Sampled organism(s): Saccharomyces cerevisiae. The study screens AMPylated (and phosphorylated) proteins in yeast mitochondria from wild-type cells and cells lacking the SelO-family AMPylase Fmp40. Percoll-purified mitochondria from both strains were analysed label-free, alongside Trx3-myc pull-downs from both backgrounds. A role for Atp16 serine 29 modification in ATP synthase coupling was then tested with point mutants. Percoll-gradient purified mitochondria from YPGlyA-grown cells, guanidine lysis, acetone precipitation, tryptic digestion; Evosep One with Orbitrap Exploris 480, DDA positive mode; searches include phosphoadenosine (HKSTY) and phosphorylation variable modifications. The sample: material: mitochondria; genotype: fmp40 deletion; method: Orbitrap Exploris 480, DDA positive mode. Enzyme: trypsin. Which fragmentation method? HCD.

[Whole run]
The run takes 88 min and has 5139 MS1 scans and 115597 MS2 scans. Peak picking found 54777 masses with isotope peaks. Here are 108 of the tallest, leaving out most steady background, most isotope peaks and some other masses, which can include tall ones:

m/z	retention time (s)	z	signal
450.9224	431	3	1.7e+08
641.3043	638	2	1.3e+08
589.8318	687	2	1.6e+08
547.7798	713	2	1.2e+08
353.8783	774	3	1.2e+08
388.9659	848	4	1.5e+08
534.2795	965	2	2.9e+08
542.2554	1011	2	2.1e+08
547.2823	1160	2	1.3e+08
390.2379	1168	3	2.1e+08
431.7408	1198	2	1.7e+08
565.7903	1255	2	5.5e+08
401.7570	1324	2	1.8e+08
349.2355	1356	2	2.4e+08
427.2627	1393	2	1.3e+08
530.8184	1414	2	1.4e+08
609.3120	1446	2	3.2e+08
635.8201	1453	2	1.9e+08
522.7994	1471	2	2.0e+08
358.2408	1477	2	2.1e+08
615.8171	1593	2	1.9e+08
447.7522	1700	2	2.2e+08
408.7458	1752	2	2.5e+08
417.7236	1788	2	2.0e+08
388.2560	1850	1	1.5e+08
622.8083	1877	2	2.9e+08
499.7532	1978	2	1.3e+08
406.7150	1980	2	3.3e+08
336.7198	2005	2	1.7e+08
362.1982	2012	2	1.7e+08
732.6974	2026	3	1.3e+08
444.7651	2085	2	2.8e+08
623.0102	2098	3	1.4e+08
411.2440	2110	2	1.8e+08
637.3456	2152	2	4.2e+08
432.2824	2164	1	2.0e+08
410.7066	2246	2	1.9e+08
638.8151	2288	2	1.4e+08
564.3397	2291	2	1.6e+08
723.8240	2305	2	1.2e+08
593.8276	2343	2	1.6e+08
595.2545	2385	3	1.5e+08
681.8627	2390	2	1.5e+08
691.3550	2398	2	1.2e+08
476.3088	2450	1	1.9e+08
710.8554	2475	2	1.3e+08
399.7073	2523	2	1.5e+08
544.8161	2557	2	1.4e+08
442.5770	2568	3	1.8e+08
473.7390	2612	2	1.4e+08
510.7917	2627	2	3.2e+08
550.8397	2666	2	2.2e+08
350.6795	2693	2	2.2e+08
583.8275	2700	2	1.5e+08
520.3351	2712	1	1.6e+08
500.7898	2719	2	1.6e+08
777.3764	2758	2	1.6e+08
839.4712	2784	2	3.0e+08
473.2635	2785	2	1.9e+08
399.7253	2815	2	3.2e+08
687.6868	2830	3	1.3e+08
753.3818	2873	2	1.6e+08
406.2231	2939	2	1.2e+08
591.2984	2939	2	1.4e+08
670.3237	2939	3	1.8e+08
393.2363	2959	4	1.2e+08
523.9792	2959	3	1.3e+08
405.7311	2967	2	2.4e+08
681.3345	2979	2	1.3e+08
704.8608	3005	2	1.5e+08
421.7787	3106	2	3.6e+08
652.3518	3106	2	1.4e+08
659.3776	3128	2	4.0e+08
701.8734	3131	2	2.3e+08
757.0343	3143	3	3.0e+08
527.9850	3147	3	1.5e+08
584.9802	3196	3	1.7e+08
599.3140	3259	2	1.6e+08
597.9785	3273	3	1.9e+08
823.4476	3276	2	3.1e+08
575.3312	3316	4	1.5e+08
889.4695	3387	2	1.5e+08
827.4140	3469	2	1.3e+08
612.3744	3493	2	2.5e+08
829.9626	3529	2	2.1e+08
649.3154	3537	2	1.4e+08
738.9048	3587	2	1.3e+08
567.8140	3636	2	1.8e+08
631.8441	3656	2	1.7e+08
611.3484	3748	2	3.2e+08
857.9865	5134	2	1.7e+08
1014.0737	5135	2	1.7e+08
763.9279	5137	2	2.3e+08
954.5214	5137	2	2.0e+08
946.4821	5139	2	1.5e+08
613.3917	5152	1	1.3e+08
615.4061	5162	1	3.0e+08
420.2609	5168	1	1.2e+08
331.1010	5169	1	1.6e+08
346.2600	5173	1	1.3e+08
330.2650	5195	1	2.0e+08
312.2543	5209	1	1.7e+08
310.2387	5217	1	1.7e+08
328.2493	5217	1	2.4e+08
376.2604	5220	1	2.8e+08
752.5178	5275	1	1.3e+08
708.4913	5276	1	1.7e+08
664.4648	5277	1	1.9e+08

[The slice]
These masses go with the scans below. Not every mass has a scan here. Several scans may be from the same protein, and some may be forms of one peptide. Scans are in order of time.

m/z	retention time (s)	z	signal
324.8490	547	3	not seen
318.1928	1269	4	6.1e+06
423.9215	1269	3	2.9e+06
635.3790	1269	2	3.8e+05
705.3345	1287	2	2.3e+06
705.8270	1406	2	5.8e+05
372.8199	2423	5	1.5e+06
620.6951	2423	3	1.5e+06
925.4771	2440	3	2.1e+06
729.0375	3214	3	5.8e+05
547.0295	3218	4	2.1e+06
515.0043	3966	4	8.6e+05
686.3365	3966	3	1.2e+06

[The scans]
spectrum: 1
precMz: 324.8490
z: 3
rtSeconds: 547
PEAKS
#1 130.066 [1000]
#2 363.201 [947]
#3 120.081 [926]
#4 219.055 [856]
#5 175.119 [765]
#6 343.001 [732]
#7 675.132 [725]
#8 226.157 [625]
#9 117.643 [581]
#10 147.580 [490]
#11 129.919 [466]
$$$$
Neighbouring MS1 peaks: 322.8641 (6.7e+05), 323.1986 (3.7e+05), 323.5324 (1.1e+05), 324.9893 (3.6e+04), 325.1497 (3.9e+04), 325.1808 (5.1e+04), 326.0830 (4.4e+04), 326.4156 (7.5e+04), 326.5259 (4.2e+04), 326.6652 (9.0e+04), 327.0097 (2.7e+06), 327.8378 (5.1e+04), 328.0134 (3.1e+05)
Matched peaks:
mz,ion
175.12,y1 +R
363.20,y3 +ST
226.16,b2 +KP
Ranking:
1. KPWTPSTR: 90%
Protein: NADH kinase POS5, mitochondrial (POS5, Q06892)

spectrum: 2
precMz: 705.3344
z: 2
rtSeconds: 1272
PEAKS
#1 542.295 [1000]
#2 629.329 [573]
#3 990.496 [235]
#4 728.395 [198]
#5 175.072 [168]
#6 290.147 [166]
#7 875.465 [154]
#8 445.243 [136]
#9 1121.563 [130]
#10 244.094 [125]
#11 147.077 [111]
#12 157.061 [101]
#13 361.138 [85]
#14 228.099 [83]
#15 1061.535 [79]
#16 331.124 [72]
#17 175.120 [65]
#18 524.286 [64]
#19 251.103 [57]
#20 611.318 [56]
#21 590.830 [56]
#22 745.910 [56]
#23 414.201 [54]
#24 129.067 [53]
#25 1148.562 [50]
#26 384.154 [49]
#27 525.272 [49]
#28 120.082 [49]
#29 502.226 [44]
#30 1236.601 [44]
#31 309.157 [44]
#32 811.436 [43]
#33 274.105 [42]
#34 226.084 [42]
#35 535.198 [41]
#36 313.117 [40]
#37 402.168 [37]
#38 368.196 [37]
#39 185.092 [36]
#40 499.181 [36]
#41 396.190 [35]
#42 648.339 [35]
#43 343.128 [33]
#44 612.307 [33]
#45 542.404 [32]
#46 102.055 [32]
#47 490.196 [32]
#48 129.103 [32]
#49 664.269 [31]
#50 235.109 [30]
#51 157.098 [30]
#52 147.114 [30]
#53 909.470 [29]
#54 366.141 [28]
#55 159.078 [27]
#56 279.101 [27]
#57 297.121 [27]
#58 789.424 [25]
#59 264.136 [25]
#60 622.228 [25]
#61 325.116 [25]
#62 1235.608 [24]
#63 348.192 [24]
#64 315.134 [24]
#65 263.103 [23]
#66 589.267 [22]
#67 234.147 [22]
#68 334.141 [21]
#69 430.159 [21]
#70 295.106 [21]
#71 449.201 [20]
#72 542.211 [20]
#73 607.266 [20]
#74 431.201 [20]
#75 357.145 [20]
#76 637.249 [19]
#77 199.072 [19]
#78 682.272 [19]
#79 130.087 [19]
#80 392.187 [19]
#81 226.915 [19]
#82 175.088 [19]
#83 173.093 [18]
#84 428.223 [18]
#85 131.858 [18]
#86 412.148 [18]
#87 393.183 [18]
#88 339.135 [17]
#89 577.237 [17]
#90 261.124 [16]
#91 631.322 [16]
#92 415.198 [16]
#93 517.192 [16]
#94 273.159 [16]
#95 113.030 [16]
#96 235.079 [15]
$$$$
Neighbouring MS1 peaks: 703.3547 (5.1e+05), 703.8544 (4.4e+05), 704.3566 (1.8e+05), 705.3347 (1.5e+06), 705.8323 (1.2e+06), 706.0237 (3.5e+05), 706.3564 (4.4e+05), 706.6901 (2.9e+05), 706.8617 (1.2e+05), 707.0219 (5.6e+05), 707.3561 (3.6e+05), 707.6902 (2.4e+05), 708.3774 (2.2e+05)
Matched peaks:
mz,ion
147.11,y1 +K
234.15,y2 +S
348.19,y3 +N
445.24,y4 +P
542.30,y5 +P
629.33,y6 +S
728.40,y7 +V
875.47,y8 +F
990.50,y9 +D
1061.54,y10 +A
1148.56,y11 +S
1235.61,y12 +S
175.07,b2 +SS
535.20,b6
682.27,b7 +F
129.10,y1-H2O
130.09,y1-NH3
428.22,y4-NH3
524.29,y5-H2O
525.27,y5-NH3
611.32,y6-H2O
612.31,y6-NH3
157.06,b2-H2O
244.09,b3-H2O
331.12,b4-H2O
402.17,b5-H2O
517.19,b6-H2O
664.27,b7-H2O
147.08,a2
157.10,internal SP-CO
159.08,internal SA
185.09,internal SP
235.11,internal DF-CO
263.10,internal DF
274.11,internal SAD
309.16,internal PPN
334.14,internal ADF
361.14,internal SSAD
396.19,internal SPPN
120.08,Imm-F
Ranking:
1. SSSSADFVSPPNSK: 99%
Protein: NADH kinase POS5, mitochondrial (POS5, Q06892)

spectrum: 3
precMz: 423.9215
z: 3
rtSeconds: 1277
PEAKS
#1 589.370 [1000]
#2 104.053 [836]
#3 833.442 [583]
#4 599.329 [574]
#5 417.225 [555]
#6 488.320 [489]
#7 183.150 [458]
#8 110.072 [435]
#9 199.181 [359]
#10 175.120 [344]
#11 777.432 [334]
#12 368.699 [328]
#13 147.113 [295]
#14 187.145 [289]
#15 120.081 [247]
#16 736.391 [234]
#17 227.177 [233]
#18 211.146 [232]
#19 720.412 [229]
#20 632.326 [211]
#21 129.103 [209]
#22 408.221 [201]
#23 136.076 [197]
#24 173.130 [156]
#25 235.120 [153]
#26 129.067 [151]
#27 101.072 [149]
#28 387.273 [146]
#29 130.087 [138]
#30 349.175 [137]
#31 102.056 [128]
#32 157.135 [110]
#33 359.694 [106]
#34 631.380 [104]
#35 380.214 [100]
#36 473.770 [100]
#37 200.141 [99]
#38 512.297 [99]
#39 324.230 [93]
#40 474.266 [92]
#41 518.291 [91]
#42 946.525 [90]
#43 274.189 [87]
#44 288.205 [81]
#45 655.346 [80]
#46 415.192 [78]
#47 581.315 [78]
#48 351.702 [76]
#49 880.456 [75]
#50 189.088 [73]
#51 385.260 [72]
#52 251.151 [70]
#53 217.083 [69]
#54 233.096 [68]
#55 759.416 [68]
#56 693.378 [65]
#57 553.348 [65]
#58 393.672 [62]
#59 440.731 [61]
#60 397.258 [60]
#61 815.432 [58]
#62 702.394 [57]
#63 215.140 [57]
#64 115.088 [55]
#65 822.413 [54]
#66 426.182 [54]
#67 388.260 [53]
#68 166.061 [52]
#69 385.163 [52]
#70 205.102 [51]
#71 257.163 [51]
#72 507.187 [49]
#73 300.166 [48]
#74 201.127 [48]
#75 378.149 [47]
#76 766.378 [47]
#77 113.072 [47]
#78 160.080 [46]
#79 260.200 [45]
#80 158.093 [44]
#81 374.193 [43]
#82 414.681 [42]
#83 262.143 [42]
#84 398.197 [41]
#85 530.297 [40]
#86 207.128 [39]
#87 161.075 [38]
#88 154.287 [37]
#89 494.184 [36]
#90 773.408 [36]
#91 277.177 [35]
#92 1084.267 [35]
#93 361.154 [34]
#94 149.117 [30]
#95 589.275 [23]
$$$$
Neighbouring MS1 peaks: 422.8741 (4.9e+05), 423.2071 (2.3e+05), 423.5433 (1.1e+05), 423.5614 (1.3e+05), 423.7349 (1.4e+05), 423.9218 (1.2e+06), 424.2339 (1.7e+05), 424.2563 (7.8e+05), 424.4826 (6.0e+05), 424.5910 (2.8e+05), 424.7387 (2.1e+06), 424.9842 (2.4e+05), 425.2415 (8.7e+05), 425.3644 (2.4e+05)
Matched peaks:
mz,ion
175.12,y1 +R
288.21,y2 +I
512.30,y4 +SH
599.33,y5 +S
300.17,y5 2+
736.39,y6 +H
368.70,y6 2+
833.44,y7 +P
417.23,y7 2+
946.53,y8 +L
473.77,y8 2+
211.15,b2 +PL
324.23,b3 +I
158.09,y1-NH3
581.32,y5-H2O
359.69,y6-H2O 2+
815.43,y7-H2O
408.22,y7-H2O 2+
183.15,a2
110.07,Imm-H
Ranking:
1. PLILPHSSHIR: 99%
Protein: NADH kinase POS5, mitochondrial (POS5, Q06892)

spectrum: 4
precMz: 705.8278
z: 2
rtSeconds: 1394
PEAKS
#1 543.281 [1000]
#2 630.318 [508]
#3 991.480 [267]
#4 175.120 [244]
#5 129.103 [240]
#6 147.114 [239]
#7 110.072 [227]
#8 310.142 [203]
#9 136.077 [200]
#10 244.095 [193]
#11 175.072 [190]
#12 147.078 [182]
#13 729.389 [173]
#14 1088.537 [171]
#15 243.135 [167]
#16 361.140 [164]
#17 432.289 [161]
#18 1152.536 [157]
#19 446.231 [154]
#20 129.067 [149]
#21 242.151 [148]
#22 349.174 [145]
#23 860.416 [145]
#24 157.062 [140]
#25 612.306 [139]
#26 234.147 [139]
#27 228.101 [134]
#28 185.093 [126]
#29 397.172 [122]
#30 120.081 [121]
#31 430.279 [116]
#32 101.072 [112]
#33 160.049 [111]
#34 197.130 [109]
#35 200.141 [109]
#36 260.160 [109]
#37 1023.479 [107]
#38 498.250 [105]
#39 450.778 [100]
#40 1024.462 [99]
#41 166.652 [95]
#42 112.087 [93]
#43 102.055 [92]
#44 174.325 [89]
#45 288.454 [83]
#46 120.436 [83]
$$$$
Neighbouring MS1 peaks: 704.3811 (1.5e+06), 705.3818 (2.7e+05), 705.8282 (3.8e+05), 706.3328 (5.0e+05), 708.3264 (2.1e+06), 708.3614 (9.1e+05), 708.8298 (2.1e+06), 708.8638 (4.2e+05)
Against scan 2, this peptide measures about 0.99 Da heavier. The peaks in common include scan 2's b2, y1 and y2. Moved by the same mass: scan 2's y3 to 349.17, y4 to 446.23, y5 to 543.28, y6 to 630.32, y7 to 729.39.
Matched peaks:
mz,ion
147.11,y1 +K
234.15,y2 +S
349.17,y3 +N(deam)
446.23,y4 +P
543.28,y5 +P
630.32,y6 +S
729.39,y7 +V
991.48,y9 +DF
175.07,b2 +SS
129.10,y1-H2O
612.31,y6-H2O
157.06,b2-H2O
244.10,b3-H2O
147.08,a2
185.09,internal SP
310.14,internal PPN(deam)
361.14,internal SSAD
397.17,internal SPPN(deam)
120.08,Imm-F
Ranking:
1. SSSSADFVSPPN(deam)SK: 98%
Protein: NADH kinase POS5, mitochondrial (POS5, Q06892)

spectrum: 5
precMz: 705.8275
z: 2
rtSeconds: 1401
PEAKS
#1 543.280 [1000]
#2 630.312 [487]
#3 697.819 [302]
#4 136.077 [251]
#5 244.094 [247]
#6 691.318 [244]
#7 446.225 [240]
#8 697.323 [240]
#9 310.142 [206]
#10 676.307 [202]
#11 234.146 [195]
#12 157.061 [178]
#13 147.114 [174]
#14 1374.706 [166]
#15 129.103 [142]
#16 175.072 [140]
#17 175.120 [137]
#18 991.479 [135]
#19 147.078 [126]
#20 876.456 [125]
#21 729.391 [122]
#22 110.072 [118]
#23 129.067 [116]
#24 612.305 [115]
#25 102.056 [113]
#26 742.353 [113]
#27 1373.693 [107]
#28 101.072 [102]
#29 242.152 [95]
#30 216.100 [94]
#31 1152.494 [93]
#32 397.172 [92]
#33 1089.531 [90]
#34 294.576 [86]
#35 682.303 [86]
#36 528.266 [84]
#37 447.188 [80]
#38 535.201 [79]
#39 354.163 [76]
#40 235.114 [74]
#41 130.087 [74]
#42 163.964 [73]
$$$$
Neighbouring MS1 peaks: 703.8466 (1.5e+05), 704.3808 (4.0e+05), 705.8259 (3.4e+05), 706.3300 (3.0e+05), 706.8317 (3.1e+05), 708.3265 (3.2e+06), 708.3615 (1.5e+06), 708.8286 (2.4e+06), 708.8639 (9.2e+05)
The same precursor as scan 4 and at about the same time. Recurring here: scan 4's b2, y1, y2, y4, y5, y6 and y9.
Matched peaks:
mz,ion
147.11,y1 +K
234.15,y2 +S
446.23,y4 +PN(deam)
543.28,y5 +P
630.31,y6 +S
876.46,y8 +FV
991.48,y9 +D
175.07,b2 +SS
535.20,b6
129.10,y1-H2O
130.09,y1-NH3
612.31,y6-H2O
157.06,b2-H2O
244.09,b3-H2O
147.08,a2
310.14,internal PPN(deam)
397.17,internal SPPN(deam)
Ranking:
1. SSSSADFVSPPN(deam)SK: 98%
Protein: NADH kinase POS5, mitochondrial (POS5, Q06892)

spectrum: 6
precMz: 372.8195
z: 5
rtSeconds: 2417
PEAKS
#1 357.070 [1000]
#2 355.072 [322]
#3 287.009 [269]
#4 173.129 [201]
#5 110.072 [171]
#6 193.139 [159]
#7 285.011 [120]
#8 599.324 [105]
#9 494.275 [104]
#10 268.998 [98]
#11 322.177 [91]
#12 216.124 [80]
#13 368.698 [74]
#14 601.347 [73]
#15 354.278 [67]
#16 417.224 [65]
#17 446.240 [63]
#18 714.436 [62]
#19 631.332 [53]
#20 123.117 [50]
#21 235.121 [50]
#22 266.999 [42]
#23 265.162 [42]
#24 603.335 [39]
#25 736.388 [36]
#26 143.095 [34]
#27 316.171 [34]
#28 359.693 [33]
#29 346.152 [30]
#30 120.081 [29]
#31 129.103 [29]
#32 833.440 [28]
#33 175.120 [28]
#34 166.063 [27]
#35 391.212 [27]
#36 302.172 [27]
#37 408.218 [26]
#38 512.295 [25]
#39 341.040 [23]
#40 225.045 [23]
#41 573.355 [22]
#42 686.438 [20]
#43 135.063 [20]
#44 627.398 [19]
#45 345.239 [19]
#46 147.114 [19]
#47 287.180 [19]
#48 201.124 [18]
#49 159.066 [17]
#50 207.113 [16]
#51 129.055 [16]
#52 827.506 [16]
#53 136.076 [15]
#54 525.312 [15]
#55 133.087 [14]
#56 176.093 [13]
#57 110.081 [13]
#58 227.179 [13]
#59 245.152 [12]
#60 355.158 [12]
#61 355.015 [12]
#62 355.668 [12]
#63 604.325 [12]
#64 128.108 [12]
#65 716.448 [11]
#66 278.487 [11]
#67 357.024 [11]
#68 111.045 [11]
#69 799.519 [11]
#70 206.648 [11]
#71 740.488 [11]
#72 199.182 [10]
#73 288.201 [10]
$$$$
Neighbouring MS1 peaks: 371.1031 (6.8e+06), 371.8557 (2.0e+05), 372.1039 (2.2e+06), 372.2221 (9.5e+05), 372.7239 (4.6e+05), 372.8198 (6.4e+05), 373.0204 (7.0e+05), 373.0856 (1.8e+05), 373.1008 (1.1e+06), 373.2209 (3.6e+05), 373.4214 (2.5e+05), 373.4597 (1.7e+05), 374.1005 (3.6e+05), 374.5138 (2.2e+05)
Against scan 3, the neutral mass is about 590.32 Da heavier. Shared peaks include that scan's y1, y2, y4, y5, y6, y6 2+, y7 and y7 2+.
Matched peaks:
mz,ion
175.12,y1 +R
288.20,y2 +I
512.30,y4 +SH
599.32,y5 +S
736.39,y6 +H
368.70,y6 2+
833.44,y7 +P
417.22,y7 2+
278.49,y7 3+
201.12,b2 +SL
359.69,y6-H2O 2+
408.22,y7-H2O 2+
173.13,a2
391.21,internal SFR
110.07,Imm-H
120.08,Imm-F
Ranking:
1. SLSFRPLILPHSSHIR: 90%
Protein: NADH kinase POS5, mitochondrial (POS5, Q06892)

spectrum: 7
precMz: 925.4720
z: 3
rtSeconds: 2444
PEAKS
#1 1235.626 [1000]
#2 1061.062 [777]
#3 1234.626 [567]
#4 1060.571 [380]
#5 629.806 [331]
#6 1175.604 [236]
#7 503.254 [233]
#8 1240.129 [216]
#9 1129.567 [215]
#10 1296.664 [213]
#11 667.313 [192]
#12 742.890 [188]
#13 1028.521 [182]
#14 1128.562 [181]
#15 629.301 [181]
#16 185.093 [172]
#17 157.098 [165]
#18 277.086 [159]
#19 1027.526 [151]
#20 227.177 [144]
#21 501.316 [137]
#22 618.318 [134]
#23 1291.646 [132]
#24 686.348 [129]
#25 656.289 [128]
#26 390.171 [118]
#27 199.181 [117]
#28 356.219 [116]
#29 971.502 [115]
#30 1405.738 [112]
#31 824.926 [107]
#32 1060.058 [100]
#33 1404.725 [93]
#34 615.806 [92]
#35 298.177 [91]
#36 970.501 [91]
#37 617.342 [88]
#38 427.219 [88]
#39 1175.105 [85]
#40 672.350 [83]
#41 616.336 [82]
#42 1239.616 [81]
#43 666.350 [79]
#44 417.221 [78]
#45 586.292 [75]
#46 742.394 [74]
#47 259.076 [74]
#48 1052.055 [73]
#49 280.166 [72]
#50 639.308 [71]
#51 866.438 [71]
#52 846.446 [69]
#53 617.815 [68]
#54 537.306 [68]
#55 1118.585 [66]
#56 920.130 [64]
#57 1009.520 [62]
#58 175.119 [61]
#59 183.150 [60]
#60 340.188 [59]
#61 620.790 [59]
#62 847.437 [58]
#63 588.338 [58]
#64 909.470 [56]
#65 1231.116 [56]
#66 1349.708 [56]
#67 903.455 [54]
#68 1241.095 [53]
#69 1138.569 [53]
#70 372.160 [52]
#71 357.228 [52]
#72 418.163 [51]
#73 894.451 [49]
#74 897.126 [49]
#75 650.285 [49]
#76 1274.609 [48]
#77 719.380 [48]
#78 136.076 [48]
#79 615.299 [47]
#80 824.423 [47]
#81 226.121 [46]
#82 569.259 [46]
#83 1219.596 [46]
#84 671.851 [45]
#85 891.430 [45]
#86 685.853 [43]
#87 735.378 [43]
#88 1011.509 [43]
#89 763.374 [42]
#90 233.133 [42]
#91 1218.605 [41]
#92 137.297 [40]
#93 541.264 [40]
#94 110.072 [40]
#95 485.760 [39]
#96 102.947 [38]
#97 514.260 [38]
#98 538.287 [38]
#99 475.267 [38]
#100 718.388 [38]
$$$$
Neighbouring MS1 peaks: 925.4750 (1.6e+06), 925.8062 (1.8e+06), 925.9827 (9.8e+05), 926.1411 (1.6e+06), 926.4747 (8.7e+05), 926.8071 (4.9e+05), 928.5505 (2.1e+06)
Matched peaks:
mz,ion
175.12,y1 +R
501.32,y4 +IVN
616.34,y5 +D
970.50,y8 +PEQ
485.76,y8 2+
1027.53,y9 +G
514.26,y9 2+
1128.56,y10 +T
1291.65,y11 +Y
1404.73,y12 +L
1011.51,y17 2+
1060.06,y18 2+ +P
185.09,b2 +SP
298.18,b3 +L
427.22,b4 +E
541.26,b5 +N
656.29,b6 +D
629.30,b11 2+
685.85,b12 2+ +I
742.39,b13 2+ +L
1009.52,y9-H2O
1274.61,y11-NH3
280.17,b3-H2O
620.79,b11-NH3 2+
894.45,b16-NH3 2+
1234.63,b22-H2O 2+
157.10,a2
340.19,internal PLE
569.26,internal PLEND
110.07,Imm-H
136.08,Imm-Y
1028.52,y9 iso1
1129.57,y10 iso1
1405.74,y12 iso1
Ranking:
1. SPLENDPNRPHILYTGPEQDIVNR: 99%
Protein: NADH kinase POS5, mitochondrial (POS5, Q06892)

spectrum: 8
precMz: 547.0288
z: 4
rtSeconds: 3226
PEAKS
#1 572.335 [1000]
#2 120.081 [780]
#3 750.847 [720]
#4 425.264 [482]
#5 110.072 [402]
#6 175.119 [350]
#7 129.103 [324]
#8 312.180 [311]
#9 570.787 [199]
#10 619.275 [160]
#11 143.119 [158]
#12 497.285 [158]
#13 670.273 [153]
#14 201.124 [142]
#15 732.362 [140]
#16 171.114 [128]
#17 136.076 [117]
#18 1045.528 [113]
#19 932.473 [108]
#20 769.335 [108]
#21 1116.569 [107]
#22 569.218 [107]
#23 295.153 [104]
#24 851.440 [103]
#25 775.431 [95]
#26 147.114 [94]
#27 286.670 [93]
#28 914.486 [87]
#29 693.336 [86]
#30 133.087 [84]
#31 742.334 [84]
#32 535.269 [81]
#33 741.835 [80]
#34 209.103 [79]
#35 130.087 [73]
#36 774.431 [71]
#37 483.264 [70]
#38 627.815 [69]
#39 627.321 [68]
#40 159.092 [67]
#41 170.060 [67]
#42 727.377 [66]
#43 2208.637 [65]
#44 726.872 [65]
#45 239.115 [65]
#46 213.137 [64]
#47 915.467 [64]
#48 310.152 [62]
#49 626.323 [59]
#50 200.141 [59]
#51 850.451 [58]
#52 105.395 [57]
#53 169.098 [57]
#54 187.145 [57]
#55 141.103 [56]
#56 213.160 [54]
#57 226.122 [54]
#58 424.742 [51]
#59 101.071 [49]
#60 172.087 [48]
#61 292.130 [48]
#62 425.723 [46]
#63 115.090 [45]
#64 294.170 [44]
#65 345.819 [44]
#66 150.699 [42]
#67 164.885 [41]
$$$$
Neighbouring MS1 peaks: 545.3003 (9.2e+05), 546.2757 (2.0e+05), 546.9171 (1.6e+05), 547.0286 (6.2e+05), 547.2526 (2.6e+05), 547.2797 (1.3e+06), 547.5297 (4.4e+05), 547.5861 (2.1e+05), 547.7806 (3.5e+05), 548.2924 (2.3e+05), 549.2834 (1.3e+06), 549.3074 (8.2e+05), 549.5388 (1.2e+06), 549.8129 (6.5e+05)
Matched peaks:
mz,ion
175.12,y1 +R
312.18,y2 +H
425.26,y3 +L
213.14,y3 2+
572.34,y4 +F
286.67,y4 2+
914.49,y7 +NDI
1045.53,y8 +M
1116.57,y9 +A
627.32,y10 2+ +H
727.38,y12 2+ +VT
619.28,b6
732.36,b7 +I
932.47,b9 +VT
535.27,b10 2+ +H
570.79,b11 2+ +A
693.34,b13 2+ +MN
750.85,b14 2+ +D
294.17,y2-H2O
295.15,y2-NH3
226.12,b2-H2O
741.84,b14-H2O 2+
742.33,b14-NH3 2+
201.12,internal SI
209.10,internal HA
213.16,internal IV
239.12,internal TH
310.15,internal THA
110.07,Imm-H
120.08,Imm-F
Ranking:
1. KDSNSSIVTHAMNDIFLHR: 99%
Protein: NADH kinase POS5, mitochondrial (POS5, Q06892)

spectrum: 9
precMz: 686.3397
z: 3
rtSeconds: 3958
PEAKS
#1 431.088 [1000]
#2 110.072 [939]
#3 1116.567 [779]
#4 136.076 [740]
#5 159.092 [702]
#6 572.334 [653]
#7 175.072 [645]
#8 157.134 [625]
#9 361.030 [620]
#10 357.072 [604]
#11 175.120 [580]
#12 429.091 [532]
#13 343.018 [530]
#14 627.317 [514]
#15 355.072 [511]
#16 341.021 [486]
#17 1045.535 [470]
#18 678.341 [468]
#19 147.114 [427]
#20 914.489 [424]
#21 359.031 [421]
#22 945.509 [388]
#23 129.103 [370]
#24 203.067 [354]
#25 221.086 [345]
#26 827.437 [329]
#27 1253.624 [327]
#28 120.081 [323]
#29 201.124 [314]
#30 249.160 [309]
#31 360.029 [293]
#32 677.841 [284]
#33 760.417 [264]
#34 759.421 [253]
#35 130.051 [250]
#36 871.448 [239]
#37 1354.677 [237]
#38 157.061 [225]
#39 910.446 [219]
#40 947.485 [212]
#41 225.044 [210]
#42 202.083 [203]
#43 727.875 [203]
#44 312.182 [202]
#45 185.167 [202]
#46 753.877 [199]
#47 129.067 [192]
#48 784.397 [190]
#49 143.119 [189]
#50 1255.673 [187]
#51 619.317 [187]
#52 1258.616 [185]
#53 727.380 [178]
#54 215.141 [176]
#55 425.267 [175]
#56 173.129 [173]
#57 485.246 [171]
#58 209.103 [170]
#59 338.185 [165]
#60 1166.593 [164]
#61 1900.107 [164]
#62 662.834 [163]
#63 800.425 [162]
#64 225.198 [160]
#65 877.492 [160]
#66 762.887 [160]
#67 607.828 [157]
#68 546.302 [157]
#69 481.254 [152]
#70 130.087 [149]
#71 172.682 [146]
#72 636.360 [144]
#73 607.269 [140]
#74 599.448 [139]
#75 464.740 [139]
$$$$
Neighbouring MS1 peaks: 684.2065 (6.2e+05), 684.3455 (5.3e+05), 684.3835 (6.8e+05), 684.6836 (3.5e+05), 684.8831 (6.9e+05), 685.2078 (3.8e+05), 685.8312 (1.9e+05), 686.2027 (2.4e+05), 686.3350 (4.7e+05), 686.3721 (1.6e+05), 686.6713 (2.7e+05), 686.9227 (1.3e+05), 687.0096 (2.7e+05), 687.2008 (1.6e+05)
Compared with scan 8, this peptide measures about 128.09 Da lighter. Shared peaks include that scan's y2, y3, y4, y7, y8, y9, y10 2+ and y12 2+.
Matched peaks:
mz,ion
175.12,y1 +R
312.18,y2 +H
425.27,y3 +L
572.33,y4 +F
914.49,y7 +NDI
1045.54,y8 +M
1116.57,y9 +A
1253.62,y10 +H
627.32,y10 2+
1354.68,y11 +T
677.84,y11 2+
727.38,y12 2+ +V
827.44,y14 2+ +SI
203.07,b2 +DS
175.07,a2
338.19,internal VTH
110.07,Imm-H
120.08,Imm-F
678.34,y11 2+ iso1
727.88,y12 2+ iso1
Ranking:
1. DSNSSIVTHAMNDIFLHR: 99%
Protein: NADH kinase POS5, mitochondrial (POS5, Q06892)

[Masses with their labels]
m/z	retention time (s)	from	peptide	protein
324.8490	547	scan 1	KPWTPSTR	POS5
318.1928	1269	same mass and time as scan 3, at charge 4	PLILPHSSHIR	POS5
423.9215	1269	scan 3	PLILPHSSHIR	POS5
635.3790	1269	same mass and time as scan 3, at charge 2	PLILPHSSHIR	POS5
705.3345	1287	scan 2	SSSSADFVSPPNSK	POS5
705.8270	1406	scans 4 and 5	SSSSADFVSPPN(deam)SK	POS5
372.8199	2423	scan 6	SLSFRPLILPHSSHIR	POS5
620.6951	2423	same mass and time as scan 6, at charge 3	SLSFRPLILPHSSHIR	POS5
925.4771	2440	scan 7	SPLENDPNRPHILYTGPEQDIVNR	POS5
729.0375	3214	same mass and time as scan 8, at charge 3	KDSNSSIVTHAMNDIFLHR	POS5
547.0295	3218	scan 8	KDSNSSIVTHAMNDIFLHR	POS5
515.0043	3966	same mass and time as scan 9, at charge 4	DSNSSIVTHAMNDIFLHR	POS5
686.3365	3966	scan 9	DSNSSIVTHAMNDIFLHR	POS5

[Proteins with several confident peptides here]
- Scans 1, 2, 3, 4, 5, 6, 7, 8 and 9: 7 peptides of NADH kinase POS5, mitochondrial (POS5, Q06892). These scans cover residues 44-57, 75-82, 117-140, 214-232 and 294-309 of its 414 residues.